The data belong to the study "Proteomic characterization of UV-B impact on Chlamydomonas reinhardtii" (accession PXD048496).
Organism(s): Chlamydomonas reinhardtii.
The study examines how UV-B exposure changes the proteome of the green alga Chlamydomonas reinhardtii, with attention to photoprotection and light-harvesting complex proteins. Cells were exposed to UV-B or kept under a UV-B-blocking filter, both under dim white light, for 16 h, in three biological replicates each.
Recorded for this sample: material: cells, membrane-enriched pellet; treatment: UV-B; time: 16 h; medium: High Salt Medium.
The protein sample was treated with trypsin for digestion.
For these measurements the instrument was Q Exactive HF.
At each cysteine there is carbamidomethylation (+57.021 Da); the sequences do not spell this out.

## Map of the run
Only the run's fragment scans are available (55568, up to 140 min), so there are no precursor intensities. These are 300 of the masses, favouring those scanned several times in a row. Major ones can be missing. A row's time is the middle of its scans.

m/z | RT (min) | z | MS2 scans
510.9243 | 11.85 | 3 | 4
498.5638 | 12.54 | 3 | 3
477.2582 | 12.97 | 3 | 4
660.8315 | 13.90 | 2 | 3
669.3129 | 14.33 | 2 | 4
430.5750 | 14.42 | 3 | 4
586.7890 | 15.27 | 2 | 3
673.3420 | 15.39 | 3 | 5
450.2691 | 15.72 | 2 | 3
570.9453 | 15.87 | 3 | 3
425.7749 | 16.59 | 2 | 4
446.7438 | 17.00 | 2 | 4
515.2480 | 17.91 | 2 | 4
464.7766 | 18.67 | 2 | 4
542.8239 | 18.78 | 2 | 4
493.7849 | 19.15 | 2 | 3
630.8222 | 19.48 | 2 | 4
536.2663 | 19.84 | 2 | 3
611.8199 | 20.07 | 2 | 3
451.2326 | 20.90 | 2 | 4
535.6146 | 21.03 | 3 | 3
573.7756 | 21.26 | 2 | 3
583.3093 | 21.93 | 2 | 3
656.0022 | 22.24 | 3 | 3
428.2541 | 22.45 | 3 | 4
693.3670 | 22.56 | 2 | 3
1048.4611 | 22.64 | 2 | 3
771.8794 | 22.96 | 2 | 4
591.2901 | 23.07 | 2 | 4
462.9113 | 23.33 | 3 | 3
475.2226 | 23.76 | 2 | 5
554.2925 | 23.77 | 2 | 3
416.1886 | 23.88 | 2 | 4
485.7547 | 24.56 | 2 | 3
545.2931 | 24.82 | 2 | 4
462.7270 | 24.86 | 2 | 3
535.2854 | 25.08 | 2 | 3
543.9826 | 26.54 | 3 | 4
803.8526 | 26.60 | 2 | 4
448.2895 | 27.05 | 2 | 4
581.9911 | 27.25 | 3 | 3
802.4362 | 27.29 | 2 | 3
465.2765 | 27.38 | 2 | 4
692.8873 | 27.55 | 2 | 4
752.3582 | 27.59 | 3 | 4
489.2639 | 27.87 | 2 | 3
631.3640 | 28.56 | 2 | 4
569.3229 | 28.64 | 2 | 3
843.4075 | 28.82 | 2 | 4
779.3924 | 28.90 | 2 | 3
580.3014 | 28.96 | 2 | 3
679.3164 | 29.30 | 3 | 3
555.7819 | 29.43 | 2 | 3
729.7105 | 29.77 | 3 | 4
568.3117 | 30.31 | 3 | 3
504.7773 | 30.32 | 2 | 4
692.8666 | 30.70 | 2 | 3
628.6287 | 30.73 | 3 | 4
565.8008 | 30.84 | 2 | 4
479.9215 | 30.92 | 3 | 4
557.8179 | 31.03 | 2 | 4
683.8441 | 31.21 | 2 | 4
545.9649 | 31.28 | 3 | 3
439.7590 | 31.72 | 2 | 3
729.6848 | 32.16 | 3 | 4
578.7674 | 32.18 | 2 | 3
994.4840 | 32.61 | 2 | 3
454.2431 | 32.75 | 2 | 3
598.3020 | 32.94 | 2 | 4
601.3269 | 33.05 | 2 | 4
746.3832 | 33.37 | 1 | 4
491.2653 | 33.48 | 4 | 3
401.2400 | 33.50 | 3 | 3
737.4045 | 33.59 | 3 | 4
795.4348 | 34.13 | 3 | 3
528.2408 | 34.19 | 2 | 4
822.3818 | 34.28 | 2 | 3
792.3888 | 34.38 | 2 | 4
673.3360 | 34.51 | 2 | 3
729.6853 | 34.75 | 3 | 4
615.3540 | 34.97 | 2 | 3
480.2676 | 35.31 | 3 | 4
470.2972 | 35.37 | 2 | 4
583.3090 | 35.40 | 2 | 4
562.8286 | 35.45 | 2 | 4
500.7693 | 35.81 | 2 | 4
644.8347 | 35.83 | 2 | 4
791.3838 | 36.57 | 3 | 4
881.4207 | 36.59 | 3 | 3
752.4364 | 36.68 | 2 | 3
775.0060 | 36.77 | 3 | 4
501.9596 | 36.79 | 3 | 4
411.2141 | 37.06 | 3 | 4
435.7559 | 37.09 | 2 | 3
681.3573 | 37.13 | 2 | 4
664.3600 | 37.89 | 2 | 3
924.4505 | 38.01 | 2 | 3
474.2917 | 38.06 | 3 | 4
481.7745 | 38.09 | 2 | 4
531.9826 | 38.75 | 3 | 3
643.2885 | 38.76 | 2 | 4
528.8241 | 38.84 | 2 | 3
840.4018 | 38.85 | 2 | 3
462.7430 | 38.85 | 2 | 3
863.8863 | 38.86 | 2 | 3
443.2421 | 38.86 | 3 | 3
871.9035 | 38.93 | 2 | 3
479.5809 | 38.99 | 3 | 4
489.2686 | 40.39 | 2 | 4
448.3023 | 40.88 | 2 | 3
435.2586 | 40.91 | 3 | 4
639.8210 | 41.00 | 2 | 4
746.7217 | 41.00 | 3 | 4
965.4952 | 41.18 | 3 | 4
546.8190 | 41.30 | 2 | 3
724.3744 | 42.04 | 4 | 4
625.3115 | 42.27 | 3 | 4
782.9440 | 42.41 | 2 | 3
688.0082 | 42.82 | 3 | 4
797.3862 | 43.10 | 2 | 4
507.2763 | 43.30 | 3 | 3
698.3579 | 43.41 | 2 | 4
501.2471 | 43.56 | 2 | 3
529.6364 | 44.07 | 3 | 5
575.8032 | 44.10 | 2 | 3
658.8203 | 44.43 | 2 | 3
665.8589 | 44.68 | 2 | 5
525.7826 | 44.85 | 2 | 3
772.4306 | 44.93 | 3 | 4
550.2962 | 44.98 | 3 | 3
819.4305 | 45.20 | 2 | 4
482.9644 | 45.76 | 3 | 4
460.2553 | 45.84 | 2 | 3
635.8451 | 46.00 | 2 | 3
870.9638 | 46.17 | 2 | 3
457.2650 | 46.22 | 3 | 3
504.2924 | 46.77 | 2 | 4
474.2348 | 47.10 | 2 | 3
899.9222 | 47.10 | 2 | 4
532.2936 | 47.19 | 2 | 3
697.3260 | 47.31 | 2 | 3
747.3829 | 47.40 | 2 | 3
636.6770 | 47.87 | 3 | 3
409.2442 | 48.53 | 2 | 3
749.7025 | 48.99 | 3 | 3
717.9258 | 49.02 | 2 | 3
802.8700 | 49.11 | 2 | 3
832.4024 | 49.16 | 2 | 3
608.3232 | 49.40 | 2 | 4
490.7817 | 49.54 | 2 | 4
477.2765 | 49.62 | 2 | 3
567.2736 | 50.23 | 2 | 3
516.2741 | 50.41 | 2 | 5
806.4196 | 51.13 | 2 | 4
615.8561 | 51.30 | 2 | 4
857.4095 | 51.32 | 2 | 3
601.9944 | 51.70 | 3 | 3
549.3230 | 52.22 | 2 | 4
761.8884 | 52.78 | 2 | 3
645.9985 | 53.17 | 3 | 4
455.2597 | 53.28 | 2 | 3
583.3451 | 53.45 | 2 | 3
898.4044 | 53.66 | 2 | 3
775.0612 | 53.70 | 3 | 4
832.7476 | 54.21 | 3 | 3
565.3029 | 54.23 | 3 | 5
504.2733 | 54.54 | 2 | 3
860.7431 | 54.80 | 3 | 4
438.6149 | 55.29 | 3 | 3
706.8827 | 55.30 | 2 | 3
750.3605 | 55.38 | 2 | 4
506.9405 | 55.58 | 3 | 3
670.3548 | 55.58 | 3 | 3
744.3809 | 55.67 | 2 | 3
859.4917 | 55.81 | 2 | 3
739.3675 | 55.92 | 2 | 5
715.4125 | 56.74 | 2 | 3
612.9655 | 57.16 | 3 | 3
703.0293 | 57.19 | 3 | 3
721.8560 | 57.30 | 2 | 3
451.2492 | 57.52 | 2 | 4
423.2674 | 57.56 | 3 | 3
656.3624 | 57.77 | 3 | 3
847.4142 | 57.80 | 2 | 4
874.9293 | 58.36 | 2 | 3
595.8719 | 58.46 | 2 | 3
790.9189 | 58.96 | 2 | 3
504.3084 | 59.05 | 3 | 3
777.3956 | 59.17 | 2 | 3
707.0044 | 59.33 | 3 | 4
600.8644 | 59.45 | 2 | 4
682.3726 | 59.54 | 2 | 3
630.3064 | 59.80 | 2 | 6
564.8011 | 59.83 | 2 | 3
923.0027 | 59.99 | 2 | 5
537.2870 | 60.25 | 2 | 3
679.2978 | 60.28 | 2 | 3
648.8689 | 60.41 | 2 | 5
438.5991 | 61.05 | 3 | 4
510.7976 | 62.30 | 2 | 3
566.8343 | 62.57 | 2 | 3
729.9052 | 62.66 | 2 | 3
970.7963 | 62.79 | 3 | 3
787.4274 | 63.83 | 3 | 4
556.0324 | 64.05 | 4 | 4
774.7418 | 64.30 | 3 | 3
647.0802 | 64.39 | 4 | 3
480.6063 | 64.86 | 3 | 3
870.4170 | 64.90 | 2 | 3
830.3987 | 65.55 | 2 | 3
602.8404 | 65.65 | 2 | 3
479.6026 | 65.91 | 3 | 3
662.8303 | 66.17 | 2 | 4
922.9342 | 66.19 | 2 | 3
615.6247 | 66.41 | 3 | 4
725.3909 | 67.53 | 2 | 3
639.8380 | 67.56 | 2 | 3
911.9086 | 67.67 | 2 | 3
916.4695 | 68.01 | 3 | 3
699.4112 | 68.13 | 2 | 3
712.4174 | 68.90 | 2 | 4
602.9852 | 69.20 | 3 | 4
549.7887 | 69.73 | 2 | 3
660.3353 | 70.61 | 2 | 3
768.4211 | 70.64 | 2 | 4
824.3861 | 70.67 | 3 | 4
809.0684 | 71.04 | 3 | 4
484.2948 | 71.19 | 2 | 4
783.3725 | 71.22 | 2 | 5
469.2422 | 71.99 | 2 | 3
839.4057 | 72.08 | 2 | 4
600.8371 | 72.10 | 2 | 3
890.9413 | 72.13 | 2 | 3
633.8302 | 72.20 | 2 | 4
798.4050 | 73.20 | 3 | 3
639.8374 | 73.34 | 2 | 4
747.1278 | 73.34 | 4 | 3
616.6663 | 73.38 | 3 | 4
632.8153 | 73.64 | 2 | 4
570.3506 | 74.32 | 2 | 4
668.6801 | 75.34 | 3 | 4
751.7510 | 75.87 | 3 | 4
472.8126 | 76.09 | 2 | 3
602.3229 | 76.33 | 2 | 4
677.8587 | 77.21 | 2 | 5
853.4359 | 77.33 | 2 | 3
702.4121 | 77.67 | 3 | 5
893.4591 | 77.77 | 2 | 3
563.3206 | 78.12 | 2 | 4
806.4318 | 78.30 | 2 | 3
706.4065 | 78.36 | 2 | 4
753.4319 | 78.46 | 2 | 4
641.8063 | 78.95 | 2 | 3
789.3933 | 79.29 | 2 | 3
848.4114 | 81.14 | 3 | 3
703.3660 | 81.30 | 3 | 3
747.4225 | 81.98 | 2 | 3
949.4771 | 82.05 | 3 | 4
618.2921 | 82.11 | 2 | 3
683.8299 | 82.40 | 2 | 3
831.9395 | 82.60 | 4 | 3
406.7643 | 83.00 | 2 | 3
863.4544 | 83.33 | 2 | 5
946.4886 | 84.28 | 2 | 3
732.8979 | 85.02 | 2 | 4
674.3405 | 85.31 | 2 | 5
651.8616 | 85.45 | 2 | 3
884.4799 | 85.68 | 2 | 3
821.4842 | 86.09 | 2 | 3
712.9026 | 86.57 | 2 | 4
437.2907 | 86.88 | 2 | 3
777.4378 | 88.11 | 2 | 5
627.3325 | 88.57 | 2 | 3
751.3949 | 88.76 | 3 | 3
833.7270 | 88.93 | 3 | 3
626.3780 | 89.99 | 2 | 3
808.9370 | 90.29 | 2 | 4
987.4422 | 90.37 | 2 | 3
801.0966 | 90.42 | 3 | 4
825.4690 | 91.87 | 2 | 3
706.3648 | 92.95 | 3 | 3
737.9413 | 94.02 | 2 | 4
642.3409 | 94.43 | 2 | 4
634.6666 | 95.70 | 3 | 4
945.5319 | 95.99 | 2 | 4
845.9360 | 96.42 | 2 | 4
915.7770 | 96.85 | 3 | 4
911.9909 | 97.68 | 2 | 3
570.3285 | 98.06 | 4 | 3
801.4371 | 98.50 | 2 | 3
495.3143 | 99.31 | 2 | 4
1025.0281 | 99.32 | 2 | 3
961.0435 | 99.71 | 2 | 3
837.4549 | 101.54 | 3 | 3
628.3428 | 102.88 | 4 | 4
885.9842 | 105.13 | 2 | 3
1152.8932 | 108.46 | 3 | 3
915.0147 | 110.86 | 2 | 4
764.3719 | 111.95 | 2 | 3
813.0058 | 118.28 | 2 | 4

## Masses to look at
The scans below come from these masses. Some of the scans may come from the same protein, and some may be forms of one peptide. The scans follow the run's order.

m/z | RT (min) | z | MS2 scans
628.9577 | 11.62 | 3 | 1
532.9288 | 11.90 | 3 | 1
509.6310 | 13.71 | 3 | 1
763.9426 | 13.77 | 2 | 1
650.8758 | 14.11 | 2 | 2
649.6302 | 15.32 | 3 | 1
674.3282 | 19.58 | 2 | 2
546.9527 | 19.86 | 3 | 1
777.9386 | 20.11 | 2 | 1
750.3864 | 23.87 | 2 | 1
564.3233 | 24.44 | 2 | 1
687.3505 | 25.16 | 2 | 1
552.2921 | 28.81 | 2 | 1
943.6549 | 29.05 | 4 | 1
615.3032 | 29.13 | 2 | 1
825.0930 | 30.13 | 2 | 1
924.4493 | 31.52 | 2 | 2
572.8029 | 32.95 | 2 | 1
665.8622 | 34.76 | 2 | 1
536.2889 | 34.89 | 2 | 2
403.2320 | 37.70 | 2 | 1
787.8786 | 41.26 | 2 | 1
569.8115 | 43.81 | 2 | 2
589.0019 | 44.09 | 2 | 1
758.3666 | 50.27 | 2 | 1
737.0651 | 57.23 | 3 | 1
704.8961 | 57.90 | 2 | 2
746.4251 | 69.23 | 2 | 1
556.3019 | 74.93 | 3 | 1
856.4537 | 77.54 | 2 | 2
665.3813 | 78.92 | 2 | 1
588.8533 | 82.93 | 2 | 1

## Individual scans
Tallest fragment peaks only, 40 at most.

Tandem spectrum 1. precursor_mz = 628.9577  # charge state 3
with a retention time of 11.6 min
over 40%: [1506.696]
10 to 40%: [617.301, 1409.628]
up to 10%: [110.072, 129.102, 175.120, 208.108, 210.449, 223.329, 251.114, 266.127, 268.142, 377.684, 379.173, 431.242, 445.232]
Rank 1: (ac)-AHQPPDQDSLHGENAAR - probable, 90%
Source protein: Protein kinase domain-containing protein (CHLRE_12g507750v5, A0A2K3D2U5)
Annotation: 1506.696 y14; 617.301 y6; 251.114 b2; 377.684 y7(2+); 431.242 y4; 379.173 b3; 110.072 immonium H; 175.120 y1; 266.127 int. HQ

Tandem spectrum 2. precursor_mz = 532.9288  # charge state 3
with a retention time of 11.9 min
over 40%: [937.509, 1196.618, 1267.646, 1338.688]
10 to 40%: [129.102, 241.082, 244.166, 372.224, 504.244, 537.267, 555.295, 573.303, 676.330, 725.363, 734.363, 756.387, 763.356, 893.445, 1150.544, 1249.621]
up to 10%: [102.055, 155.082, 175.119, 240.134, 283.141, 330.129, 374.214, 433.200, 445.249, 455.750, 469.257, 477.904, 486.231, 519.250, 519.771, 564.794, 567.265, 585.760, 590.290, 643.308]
Rank 1: (ac)-SEAASAQHAEEIRR - secure, 99%
Source protein: PUM-HD domain-containing protein (CHLRE_17g746647v5, A0A2K3CS58)
Annotation: 1338.688 y12; 1267.646 y11; 1196.618 y10; 555.295 y9(2+); 1249.621 y11-H2O; 725.363 y13-H2O(2+); 893.445 y7-NH3; 241.082 b2-H2O; 756.387 y6-NH3; 734.363 y13(2+); 519.771 y8(2+); 590.290 y10-NH3(2+); 175.119 y1; 455.750 y7(2+); 330.129 b3; 102.055 a1

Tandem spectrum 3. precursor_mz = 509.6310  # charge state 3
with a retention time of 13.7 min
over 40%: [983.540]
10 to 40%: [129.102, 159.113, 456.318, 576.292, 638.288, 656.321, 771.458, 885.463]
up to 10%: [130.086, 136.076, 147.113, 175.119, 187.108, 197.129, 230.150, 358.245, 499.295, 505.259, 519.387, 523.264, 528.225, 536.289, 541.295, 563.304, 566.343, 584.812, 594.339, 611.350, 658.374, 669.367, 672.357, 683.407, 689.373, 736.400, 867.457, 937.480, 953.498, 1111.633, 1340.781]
Rank 1: SVTKKPDLSDPVLK - secure, 99%
Source protein: Cytochrome b6-f complex subunit 4 (petD, P23230)
Annotation: 983.540 y9; 456.318 y4; 159.113 a2; 771.458 y7; 129.102 y1-H2O; 576.292 b11-NH3(2+); 1111.633 y10; 536.289 b10(2+); 658.374 y6; 1340.781 y12; 230.150 int. TK; 147.113 y1; 187.108 b2; 130.086 y1-NH3; 584.812 b11(2+); 197.129 int. PV; 358.245 int. TKK

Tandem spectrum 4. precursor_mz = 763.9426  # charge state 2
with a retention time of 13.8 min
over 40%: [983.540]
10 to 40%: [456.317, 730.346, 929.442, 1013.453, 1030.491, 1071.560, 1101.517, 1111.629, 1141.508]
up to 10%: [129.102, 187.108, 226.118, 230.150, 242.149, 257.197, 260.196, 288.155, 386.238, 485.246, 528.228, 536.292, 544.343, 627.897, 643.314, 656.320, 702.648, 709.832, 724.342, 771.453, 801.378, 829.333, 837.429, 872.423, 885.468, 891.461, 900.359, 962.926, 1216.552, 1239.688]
Same neutral mass as scan 3, at another charge and at about the same time. The peaks in common include scan 3's b2, b10(2+), y4, y7, y9 and y10.
Rank 1: SVTKKPDLSDPVLK - secure, 99%
Source protein: Cytochrome b6-f complex subunit 4 (petD, P23230)
Annotation: 983.540 y9; 1111.629 y10; 456.317 y4; 1071.560 b10; 230.150 int. TK; 771.453 y7; 544.343 b5; 129.102 y1-H2O; 260.196 y2; 528.228 int. PDLSD; 386.238 y7(2+); 257.197 int. KK; 536.292 b10(2+); 187.108 b2; 288.155 b3

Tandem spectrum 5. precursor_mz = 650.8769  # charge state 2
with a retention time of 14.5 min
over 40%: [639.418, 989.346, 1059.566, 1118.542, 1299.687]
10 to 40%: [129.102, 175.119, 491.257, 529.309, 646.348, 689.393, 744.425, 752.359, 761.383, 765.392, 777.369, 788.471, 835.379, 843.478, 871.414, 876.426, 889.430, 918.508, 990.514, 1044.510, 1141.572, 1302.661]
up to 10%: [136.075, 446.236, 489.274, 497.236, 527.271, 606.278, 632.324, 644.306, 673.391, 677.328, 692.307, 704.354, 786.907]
Rank 1: LKSEVADQLVAK - probable, 90%
Source protein: Uncharacterized protein (CHLRE_02g087600v5, A0A2K3E133)
Annotation: 1059.566 y10; 744.425 y7; 843.478 y8; 129.102 y1-H2O; 673.391 y6
Probable second peptide in the scan: ALGATQDSLAAER, 2+, precursor 651.84. Ions: 175.119 y1; 446.236 y4; 646.348 y6; 761.383 y7; 1118.542 y11

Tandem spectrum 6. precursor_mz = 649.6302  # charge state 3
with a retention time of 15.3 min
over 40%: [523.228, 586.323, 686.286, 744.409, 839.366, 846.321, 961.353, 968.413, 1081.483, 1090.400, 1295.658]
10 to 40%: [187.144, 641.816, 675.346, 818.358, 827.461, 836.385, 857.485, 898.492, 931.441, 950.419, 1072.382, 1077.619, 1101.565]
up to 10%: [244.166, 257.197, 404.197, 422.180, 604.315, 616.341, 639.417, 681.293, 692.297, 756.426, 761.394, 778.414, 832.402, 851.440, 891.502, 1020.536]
Rank 1: KVLQM(ox)AGIEDCYTCSR - secure, 99%
Source protein: Small ribosomal subunit protein uS5 (CHLRE_01g039250v5, A0A2K3E794)
Annotation: 846.321 y6; 961.353 y7; 523.228 y4; 1090.400 y8; 686.286 y5; 744.409 b7; 857.485 b8; 1072.382 y8-H2O; 1101.565 b10; 422.180 y3; 616.341 b5

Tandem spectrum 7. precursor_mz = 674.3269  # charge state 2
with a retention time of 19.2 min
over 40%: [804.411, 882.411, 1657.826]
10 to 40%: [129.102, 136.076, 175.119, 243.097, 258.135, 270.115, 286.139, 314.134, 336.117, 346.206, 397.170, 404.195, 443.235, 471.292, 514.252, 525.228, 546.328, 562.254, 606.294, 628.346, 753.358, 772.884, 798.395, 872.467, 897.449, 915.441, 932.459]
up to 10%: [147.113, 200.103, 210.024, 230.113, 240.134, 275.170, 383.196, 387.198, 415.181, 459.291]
Rank 1: unknown

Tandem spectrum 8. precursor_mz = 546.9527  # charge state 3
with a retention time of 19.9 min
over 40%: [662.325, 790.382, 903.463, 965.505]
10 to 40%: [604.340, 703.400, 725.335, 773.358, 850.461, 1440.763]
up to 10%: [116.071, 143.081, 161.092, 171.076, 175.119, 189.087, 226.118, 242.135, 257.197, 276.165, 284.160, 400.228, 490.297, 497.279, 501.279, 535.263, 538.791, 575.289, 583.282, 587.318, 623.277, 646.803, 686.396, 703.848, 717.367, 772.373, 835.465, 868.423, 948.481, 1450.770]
Rank 1: STATANKDFVNTLTR - secure, 99%
Source protein: Dolichyl-diphosphooligosaccharide--protein glycosyltransferase 48 kDa subunit (CHLRE_14g614100v5, A0A2K3CXI7)
Annotation: 965.505 y8; 850.461 y7; 604.340 y5; 703.400 y6; 575.289 b11(2+); 948.481 y8-NH3; 490.297 y4; 189.087 b2; 1450.770 y13; 717.367 y13-NH3(2+); 175.119 y1; 171.076 b2-H2O; 161.092 a2; 587.318 y5-NH3; 276.165 y2; 686.396 y6-NH3; 538.791 y9-NH3(2+)

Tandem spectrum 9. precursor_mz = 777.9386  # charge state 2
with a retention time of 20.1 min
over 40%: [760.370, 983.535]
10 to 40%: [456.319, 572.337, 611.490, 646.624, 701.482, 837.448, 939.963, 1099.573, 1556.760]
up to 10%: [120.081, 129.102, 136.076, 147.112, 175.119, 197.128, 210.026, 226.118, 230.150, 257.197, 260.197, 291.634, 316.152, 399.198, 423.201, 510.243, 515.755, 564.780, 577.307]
Rank 1: (fo)-SVTKKPDLSDPVLK - outside chance, 35%; else another sequence or form - favoured, 65%
Source protein: Cytochrome b6-f complex subunit 4 (petD, P23230), if the peptide is right
Annotation: 983.535 y9; 456.319 y4; 1099.573 b10; 572.337 b5; 129.102 y1-H2O; 260.197 y2; 230.150 int. TK; 147.112 y1; 197.128 int. PV; 316.152 b3; 257.197 int. KK

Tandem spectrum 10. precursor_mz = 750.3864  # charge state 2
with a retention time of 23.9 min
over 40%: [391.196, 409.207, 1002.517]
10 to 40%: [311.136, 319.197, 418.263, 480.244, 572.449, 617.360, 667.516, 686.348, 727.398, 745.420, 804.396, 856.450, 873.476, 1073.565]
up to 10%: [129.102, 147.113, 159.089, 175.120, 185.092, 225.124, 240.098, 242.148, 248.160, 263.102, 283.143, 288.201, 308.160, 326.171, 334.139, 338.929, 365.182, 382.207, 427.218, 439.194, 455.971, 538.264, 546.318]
Rank 1: (pyro)-QLTTAEQQAQVATK - secure, 99%
Source protein: Uncharacterized protein (CHLRE_07g341100v5, A0A2K3DKP4)
Annotation: 1002.517 y9; 409.207 b4-H2O; 873.476 y8; 480.244 b5-H2O; 856.450 y8-NH3; 617.360 y6; 1073.565 y10; 745.420 y7; 319.197 y3; 418.263 y4; 546.318 y5; 248.160 y2; 427.218 b4; 129.102 y1-H2O; 326.171 b3; 147.113 y1; 308.160 b3-H2O; 225.124 b2

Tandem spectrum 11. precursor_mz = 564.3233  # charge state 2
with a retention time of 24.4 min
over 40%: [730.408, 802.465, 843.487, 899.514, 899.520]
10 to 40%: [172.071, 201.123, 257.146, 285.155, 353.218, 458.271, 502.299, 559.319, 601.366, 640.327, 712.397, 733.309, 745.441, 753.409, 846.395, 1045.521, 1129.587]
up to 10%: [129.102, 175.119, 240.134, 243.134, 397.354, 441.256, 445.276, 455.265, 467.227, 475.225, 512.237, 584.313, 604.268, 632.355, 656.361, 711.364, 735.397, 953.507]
Rank 1: GNLIEVGAQVK - secure, 99%
Source protein: Lipoyl-binding domain-containing protein (CHLRE_01g037850v5, A0A2K3E776)
Annotation: 730.408 y7; 843.487 y8; 601.366 y6; 712.397 y7-H2O; 502.299 y5; 285.155 b3; 172.071 b2; 129.102 y1-H2O; 445.276 y4; 243.134 int. IE

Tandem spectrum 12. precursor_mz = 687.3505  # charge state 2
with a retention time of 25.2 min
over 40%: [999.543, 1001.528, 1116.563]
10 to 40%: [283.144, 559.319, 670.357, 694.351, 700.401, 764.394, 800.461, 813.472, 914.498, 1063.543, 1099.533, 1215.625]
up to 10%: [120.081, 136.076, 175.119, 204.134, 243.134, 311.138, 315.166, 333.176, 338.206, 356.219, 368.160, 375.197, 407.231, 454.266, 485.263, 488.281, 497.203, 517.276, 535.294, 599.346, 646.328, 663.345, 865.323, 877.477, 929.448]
Rank 1: GTVDSNIQAIAER - probable, 90%
Source protein: Uncharacterized protein (CHLRE_02g087600v5, A0A2K3E133)
Annotation: 1116.563 y10; 1001.528 y9; 914.498 y8; 800.461 y7; 1215.625 y11; 559.319 y5; 1099.533 y10-NH3; 670.357 y6-NH3; 375.197 y3; 315.166 int. SNI; 175.119 y1; 488.281 y4
Probable second peptide in the scan: FYGEITQQM(ox)LK, 2+, precursor 687.34. Ions: 311.138 b2; 368.160 b3; 407.231 y3; 497.203 b4; 663.345 y5; 764.394 y6; 877.477 y7; 1063.543 y9

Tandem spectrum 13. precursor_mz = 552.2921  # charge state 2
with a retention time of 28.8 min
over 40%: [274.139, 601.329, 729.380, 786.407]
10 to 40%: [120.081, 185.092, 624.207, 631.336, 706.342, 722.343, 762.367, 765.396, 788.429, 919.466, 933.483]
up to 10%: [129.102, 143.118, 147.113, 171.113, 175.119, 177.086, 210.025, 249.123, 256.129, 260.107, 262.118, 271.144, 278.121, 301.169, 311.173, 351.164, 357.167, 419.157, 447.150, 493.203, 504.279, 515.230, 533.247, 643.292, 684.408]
Rank 1: GLFGGAPTVER - probable, 90%
Source protein: Uncharacterized protein (CHLRE_02g087600v5, A0A2K3E133)
Annotation: 786.407 y8; 729.380 y7; 601.329 y5; 933.483 y9; 120.081 immonium F; 175.119 y1; 504.279 y4; 143.118 a2; 171.113 b2; 262.118 int. FGG; 301.169 y5(2+)

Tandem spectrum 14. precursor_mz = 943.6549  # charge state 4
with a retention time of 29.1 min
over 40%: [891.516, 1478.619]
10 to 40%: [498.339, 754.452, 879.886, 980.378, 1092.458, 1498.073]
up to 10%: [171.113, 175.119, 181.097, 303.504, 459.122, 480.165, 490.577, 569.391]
Rank 1: IGADGYREDDEAADPTEEEEVDEDDDHGGAAPIIR - uncertain, 60%; else another sequence or form - uncertain, 40%
Source protein: Uncharacterized protein (CHLRE_02g087600v5, A0A2K3E133), if the peptide is right
Annotation: 1478.619 b14; 891.516 y9; 1092.458 b10; 754.452 y8; 498.339 y4; 175.119 y1; 171.113 b2

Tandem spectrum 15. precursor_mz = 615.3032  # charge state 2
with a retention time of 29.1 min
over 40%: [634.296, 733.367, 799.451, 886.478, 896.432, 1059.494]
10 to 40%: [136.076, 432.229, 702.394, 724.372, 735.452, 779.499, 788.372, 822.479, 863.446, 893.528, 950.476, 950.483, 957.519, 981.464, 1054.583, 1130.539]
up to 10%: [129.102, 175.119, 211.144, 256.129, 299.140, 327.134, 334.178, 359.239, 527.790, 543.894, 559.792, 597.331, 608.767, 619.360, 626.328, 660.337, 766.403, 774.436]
Rank 1: VAYYVCDAIR - secure, 99%
Source protein: Importin N-terminal domain-containing protein (CHLRE_01g034000v5, A0A2K3E702)
Annotation: 733.367 y6; 896.432 y7; 1059.494 y8; 634.296 y5; 1130.539 y9; 136.076 immonium Y; 359.239 y3; 299.140 int. YY-CO; 175.119 y1; 334.178 b3; 327.134 int. YY

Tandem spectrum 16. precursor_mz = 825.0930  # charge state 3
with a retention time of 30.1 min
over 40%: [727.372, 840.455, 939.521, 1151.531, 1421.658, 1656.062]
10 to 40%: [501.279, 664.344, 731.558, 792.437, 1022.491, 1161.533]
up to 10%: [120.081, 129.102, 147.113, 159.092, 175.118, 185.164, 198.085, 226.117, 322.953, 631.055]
Rank 1: RVPGSTELVIGNVEDDKYPTQR - probable, 90%
Source protein: Galactokinase (CHLRE_17g732300v5, A0A2K3CR25)
Annotation: 939.521 b9; 1421.658 y12; 1151.531 y9; 727.372 b7; 840.455 b8; 1022.491 y8; 501.279 y4; 792.437 y6; 664.344 y5; 175.118 y1

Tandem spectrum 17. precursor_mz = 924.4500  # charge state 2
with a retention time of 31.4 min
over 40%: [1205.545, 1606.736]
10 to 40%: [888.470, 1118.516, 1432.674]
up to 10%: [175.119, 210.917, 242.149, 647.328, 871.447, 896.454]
Rank 1: IQSSGGLSDDQINQMVR - probable, 90%
Source protein: Uncharacterized protein (CHLRE_09g393200v5, A0A2K3DDD4)
Annotation: 1606.736 y15; 1205.545 y10; 1432.674 y13; 888.470 y7; 1118.516 y9; 871.447 y7-NH3; 647.328 y5; 242.149 b2; 175.119 y1

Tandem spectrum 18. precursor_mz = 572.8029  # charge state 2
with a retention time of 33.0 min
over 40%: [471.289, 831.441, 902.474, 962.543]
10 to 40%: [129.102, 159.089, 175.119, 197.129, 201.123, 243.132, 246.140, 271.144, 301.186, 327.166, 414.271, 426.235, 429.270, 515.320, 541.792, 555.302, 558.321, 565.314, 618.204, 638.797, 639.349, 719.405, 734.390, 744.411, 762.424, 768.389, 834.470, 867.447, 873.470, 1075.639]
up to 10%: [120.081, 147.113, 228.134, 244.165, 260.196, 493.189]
Rank 1: ELASWSPNLK - secure, 99%
Source protein: Uncharacterized protein (CHLRE_02g087600v5, A0A2K3E133)
Annotation: 902.474 y8; 471.289 y4; 831.441 y7; 558.321 y5; 744.411 y6; 243.132 b2; 129.102 y1-H2O; 159.089 immonium W; 260.196 y2; 147.113 y1

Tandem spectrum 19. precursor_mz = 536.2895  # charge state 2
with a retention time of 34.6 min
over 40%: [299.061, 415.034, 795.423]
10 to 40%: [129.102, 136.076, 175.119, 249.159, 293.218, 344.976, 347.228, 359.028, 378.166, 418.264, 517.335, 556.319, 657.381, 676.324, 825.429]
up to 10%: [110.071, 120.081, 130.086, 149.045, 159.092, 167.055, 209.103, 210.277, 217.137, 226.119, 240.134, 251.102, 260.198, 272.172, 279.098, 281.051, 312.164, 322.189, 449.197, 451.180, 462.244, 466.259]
Rank 1: YIDYVASLK - secure, 99%
Source protein: Uncharacterized protein (CHLRE_02g118850v5, A8JGS4)
Annotation: 795.423 y7; 136.076 immonium Y; 249.159 a2; 418.264 y4; 517.335 y5; 347.228 y3; 378.166 int. DYV; 129.102 y1-H2O; 260.198 y2; 130.086 y1-NH3

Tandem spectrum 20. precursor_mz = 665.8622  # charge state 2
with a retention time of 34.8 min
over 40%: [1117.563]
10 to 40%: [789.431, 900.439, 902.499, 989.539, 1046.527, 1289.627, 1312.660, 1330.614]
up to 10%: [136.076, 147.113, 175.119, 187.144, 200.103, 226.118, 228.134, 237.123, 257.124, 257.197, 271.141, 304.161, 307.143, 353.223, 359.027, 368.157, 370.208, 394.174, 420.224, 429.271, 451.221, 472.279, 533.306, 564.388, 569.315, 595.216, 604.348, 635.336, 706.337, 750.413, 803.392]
Rank 1: INNSLGQALLCK - secure, 99%
Source protein: Tryptophan synthase (CHLRE_03g161400v5, A8IFZ9)
Annotation: 789.431 y7; 989.539 y9; 902.499 y8; 307.143 y2; 604.348 y5; 533.306 y4; 228.134 b2; 420.224 y3; 370.208 int. LGQA; 147.113 y1; 257.124 int. GQA

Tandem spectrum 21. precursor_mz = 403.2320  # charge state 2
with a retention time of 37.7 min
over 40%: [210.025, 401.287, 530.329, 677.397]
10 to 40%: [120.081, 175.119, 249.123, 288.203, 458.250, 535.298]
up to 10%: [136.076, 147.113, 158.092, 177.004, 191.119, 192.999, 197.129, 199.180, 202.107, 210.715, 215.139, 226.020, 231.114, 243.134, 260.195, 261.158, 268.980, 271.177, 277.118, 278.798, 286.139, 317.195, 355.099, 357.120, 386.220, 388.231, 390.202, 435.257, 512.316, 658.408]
Rank 1: GAFELLR - secure, 99%
Source protein: Galactokinase (CHLRE_17g732300v5, A0A2K3CR25)
Annotation: 530.329 y4; 677.397 y5; 401.287 y3; 120.081 immonium F; 175.119 y1; 288.203 y2; 249.123 int. FE-CO; 512.316 y4-H2O; 277.118 int. FE; 390.202 int. FEL; 271.177 y2-NH3; 158.092 y1-NH3; 215.139 int. EL-CO; 243.134 int. EL

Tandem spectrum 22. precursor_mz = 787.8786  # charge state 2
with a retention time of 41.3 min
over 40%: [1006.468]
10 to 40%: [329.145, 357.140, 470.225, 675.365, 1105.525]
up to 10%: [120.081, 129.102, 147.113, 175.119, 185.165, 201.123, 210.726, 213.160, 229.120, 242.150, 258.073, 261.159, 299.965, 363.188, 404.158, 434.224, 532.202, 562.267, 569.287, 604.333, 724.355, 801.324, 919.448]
Rank 1: not identified

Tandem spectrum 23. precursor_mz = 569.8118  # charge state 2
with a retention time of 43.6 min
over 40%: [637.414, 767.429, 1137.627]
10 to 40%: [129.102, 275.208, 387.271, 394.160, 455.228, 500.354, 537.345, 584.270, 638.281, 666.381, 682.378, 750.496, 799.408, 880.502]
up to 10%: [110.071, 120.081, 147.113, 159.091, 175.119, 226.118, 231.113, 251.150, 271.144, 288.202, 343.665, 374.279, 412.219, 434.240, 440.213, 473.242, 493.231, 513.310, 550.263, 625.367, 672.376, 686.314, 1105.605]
Rank 1: (pyro)-QFLTEYVKK - secure, 99%
Source protein: cytochrome-c oxidase (cox2b, Q9AU02)
Annotation: 767.429 y6; 666.381 y5; 537.345 y4; 584.270 b5-H2O; 129.102 y1-H2O; 394.160 int. TEY; 455.228 b4-H2O; 880.502 y7; 275.208 y2; 493.231 int. TEYV; 473.242 b4; 231.113 a2; 374.279 y3; 147.113 y1; 120.081 immonium F

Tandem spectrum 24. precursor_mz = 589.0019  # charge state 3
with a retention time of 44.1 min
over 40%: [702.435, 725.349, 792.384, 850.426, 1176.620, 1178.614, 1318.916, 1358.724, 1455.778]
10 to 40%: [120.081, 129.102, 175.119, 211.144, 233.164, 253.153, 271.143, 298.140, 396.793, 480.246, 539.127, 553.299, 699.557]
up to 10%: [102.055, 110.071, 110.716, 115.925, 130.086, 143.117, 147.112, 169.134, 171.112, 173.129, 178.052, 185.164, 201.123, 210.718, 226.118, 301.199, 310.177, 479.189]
Rank 1: LPVPPGIDHHPAFLVR - probable, 90%
Source protein: Adenosylcobinamide-GDP ribazoletransferase (CHLRE_01g036950v5, A0A2K3E738)
Annotation: 1455.778 y13; 1358.724 y12; 702.435 y6; 175.119 y1; 480.246 int. PPGID; 120.081 immonium F; 211.144 b2; 110.071 immonium H

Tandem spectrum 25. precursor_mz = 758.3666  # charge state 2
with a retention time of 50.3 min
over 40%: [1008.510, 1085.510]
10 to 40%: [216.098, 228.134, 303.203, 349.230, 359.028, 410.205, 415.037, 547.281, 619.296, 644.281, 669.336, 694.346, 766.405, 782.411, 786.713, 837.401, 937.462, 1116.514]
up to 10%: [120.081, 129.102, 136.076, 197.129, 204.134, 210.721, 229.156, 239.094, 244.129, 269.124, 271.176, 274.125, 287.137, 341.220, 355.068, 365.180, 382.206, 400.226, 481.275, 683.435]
Rank 1: NTALCYVFGAAGSGK - probable, 90%
Source protein: EF-hand domain-containing protein (CHLRE_08g375200v5, A0A2K3DHN4)
Annotation: 1116.514 y11; 410.205 int. YVF; 694.346 y8; 547.281 y7; 216.098 b2; 269.124 b3-H2O; 382.206 b4-H2O; 400.226 b4; 287.137 b3; 129.102 y1-H2O; 204.134 y2; 136.076 immonium Y; 120.081 immonium F

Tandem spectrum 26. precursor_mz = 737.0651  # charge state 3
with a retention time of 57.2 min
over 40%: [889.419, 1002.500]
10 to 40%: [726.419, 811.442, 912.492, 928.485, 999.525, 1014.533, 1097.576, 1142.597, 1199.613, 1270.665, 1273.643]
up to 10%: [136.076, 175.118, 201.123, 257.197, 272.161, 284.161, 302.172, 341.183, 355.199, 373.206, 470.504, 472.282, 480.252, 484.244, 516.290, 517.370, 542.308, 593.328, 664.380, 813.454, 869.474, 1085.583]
Rank 1: VLDKEGNLVELADSPLAGNVR - probable, 90%
Source protein: Protein kinase domain-containing protein (CHLRE_12g507750v5, A0A2K3D2U5)
Annotation: 726.419 y7; 1097.576 b10; 999.525 y10; 928.485 y9; 813.454 y8; 869.474 b8; 355.199 y7-NH3(2+); 516.290 y5; 284.161 b5-H2O(2+); 175.118 y1

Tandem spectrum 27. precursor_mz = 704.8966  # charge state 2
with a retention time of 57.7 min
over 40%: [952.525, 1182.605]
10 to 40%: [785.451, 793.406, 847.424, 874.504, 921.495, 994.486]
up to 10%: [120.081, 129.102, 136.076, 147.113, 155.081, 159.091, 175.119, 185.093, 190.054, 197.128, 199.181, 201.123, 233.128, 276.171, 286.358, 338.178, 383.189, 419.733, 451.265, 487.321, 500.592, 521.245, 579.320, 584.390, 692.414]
Rank 1: LITEPYLQIYR - secure, 99%
Source protein: Fanciful K+ uptake-b family transporter (CHLRE_02g080250v5, A0A2K3E0K3)
Annotation: 952.525 y7; 1182.605 y9; 692.414 y5; 199.181 a2; 579.320 y4; 451.265 y3; 175.119 y1; 338.178 y2; 136.076 immonium Y; 419.733 y6-NH3(2+)

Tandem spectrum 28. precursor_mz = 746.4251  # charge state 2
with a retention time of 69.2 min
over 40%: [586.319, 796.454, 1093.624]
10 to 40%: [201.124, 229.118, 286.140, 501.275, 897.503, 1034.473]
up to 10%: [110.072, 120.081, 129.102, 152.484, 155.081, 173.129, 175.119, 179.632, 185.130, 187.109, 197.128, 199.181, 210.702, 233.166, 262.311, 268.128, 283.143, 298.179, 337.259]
Rank 1: DLGLPVTPLPDNLK - probable, 90%
Source protein: Light-harvesting complex stress-related protein 3.1, chloroplastic (LHCSR3.1, P0DO19)
Annotation: 796.454 y7; 1093.624 y10; 586.319 y5; 286.140 b3; 897.503 y8; 229.118 b2; 201.124 a2; 197.128 int. PV; 268.128 b3-H2O; 129.102 y1-H2O

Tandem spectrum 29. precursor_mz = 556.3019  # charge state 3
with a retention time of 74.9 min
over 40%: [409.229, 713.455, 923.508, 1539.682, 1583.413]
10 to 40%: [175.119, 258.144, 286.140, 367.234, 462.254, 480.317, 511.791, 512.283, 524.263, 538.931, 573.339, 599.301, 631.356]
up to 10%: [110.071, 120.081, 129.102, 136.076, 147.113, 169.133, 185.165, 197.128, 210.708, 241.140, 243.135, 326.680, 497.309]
Rank 1: (pyro)-QGLSYLVSALKDPHR - probable, 90%
Source protein: Importin N-terminal domain-containing protein (CHLRE_01g034000v5, A0A2K3E702)
Annotation: 409.229 y3; 923.508 y8; 258.144 int. GLS; 511.791 y9(2+); 462.254 y8(2+); 524.263 y4; 175.119 y1; 326.680 y5(2+); 136.076 immonium Y; 110.071 immonium H

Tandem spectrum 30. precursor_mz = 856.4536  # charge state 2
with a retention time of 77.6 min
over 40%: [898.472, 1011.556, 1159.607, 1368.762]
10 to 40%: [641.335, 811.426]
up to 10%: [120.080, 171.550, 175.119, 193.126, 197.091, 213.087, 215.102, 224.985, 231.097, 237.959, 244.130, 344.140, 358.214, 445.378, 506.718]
Rank 1: (ac)-ATEPLFISGISHIER - probable, 90%
Source protein: CW-type domain-containing protein (CHLRE_10g426335v5, A0A2K3D9J4)
Annotation: 1368.762 y12; 898.472 y8; 1011.556 y9; 641.335 y5; 358.214 int. PLF; 197.091 b2-H2O; 215.102 b2; 231.097 int. TE; 213.087 int. TE-H2O; 175.119 y1; 120.080 immonium F

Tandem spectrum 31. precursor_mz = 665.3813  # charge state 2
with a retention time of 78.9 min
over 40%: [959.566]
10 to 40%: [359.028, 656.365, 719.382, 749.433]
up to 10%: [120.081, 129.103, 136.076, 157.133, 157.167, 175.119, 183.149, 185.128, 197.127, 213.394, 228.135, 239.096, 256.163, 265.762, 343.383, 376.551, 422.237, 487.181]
Rank 1: ALADPILNFSLR - probable, 90%
Source protein: Uncharacterized protein (CHLRE_06g260250v5, A8HXK4)
Annotation: 959.566 y8; 749.433 y6; 656.365 prec-H2O(2+); 157.133 a2; 185.128 b2; 175.119 y1; 120.081 immonium F; 256.163 b3; 228.135 int. LN

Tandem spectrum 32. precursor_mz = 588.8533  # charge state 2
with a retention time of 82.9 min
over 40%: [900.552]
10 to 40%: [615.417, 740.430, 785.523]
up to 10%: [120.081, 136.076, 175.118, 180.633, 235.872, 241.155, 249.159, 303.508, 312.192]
Rank 1: YLDAVLTILR - probable, 90%
Source protein: Importin N-terminal domain-containing protein (CHLRE_01g034000v5, A0A2K3E702)
Annotation: 900.552 y8; 785.523 y7; 615.417 y5; 136.076 immonium Y; 249.159 a2; 175.118 y1

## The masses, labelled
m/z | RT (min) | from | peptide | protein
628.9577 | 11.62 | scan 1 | (ac)-AHQPPDQDSLHGENAAR | Protein kinase domain-containing protein (A0A2K3D2U5)
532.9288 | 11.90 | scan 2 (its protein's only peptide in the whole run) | (ac)-SEAASAQHAEEIRR | PUM-HD domain-containing protein (A0A2K3CS58) (rests on one peptide)
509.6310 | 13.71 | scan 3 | SVTKKPDLSDPVLK | petD
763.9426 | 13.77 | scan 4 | SVTKKPDLSDPVLK | petD
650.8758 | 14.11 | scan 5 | LKSEVADQLVAK | Uncharacterized protein (A0A2K3E133)
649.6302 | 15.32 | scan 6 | KVLQM(ox)AGIEDCYTCSR | Small ribosomal subunit protein uS5 (A0A2K3E794)
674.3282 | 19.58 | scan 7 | not assigned | -
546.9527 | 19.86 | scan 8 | STATANKDFVNTLTR | Dolichyl-diphosphooligosaccharide--protein glycosyltransferase 48 kDa subunit (A0A2K3CXI7)
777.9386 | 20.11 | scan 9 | (fo)-SVTKKPDLSDPVLK (only a guess) | petD, if the peptide is right
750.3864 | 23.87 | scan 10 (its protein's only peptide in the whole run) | (pyro)-QLTTAEQQAQVATK | Uncharacterized protein (A0A2K3DKP4) (rests on one peptide)
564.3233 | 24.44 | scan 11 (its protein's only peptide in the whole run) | GNLIEVGAQVK | Lipoyl-binding domain-containing protein (A0A2K3E776) (rests on one peptide)
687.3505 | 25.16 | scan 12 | GTVDSNIQAIAER | Uncharacterized protein (A0A2K3E133)
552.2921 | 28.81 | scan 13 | GLFGGAPTVER | Uncharacterized protein (A0A2K3E133)
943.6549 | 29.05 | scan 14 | IGADGYREDDEAADPTEEEEVDEDDDHGGAAPIIR (uncertain) | Uncharacterized protein (A0A2K3E133), if the peptide is right
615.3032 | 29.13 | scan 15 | VAYYVCDAIR | Importin N-terminal domain-containing protein (A0A2K3E702)
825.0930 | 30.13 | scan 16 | RVPGSTELVIGNVEDDKYPTQR | Galactokinase (A0A2K3CR25)
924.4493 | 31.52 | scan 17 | IQSSGGLSDDQINQMVR | Uncharacterized protein (A0A2K3DDD4)
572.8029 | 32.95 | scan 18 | ELASWSPNLK | Uncharacterized protein (A0A2K3E133)
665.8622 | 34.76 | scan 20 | INNSLGQALLCK | Tryptophan synthase (A8IFZ9)
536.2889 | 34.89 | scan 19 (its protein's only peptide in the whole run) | YIDYVASLK | Uncharacterized protein (A8JGS4) (rests on one peptide)
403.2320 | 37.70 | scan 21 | GAFELLR | Galactokinase (A0A2K3CR25)
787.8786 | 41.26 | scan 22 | not assigned | -
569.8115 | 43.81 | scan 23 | (pyro)-QFLTEYVKK | cox2b
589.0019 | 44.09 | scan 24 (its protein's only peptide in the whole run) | LPVPPGIDHHPAFLVR | Adenosylcobinamide-GDP ribazoletransferase (A0A2K3E738) (rests on one peptide)
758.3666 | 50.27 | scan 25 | NTALCYVFGAAGSGK | EF-hand domain-containing protein (A0A2K3DHN4)
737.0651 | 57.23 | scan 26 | VLDKEGNLVELADSPLAGNVR | Protein kinase domain-containing protein (A0A2K3D2U5)
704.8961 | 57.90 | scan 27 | LITEPYLQIYR | Fanciful K+ uptake-b family transporter (A0A2K3E0K3)
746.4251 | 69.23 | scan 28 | DLGLPVTPLPDNLK | LHCSR3.1
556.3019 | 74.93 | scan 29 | (pyro)-QGLSYLVSALKDPHR | Importin N-terminal domain-containing protein (A0A2K3E702)
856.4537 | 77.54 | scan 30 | (ac)-ATEPLFISGISHIER | CW-type domain-containing protein (A0A2K3D9J4)
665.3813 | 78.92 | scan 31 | ALADPILNFSLR | Uncharacterized protein (A8HXK4)
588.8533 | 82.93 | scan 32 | YLDAVLTILR | Importin N-terminal domain-containing protein (A0A2K3E702)

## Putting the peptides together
- Scans 1 and 26: 2 peptides of Protein kinase domain-containing protein (CHLRE_12g507750v5, A0A2K3D2U5). These scans cover residues 2-18 and 117-137 of its 566 residues.
- Scans 5, 12, 13 and 18: 4 peptides of Uncharacterized protein (CHLRE_02g087600v5, A0A2K3E133). These scans cover residues 419-428, 653-664, 791-801 and 967-979 of its 1162 residues. Scan 14 may belong here too.
- Scans 15, 29 and 32: 3 peptides of Importin N-terminal domain-containing protein (CHLRE_01g034000v5, A0A2K3E702). These scans cover residues 406-420, 471-480 and 736-745 of its 896 residues.
- Scans 16 and 21: 2 peptides of Galactokinase (CHLRE_17g732300v5, A0A2K3CR25). These scans cover residues 90-111 and 137-143 of its 518 residues.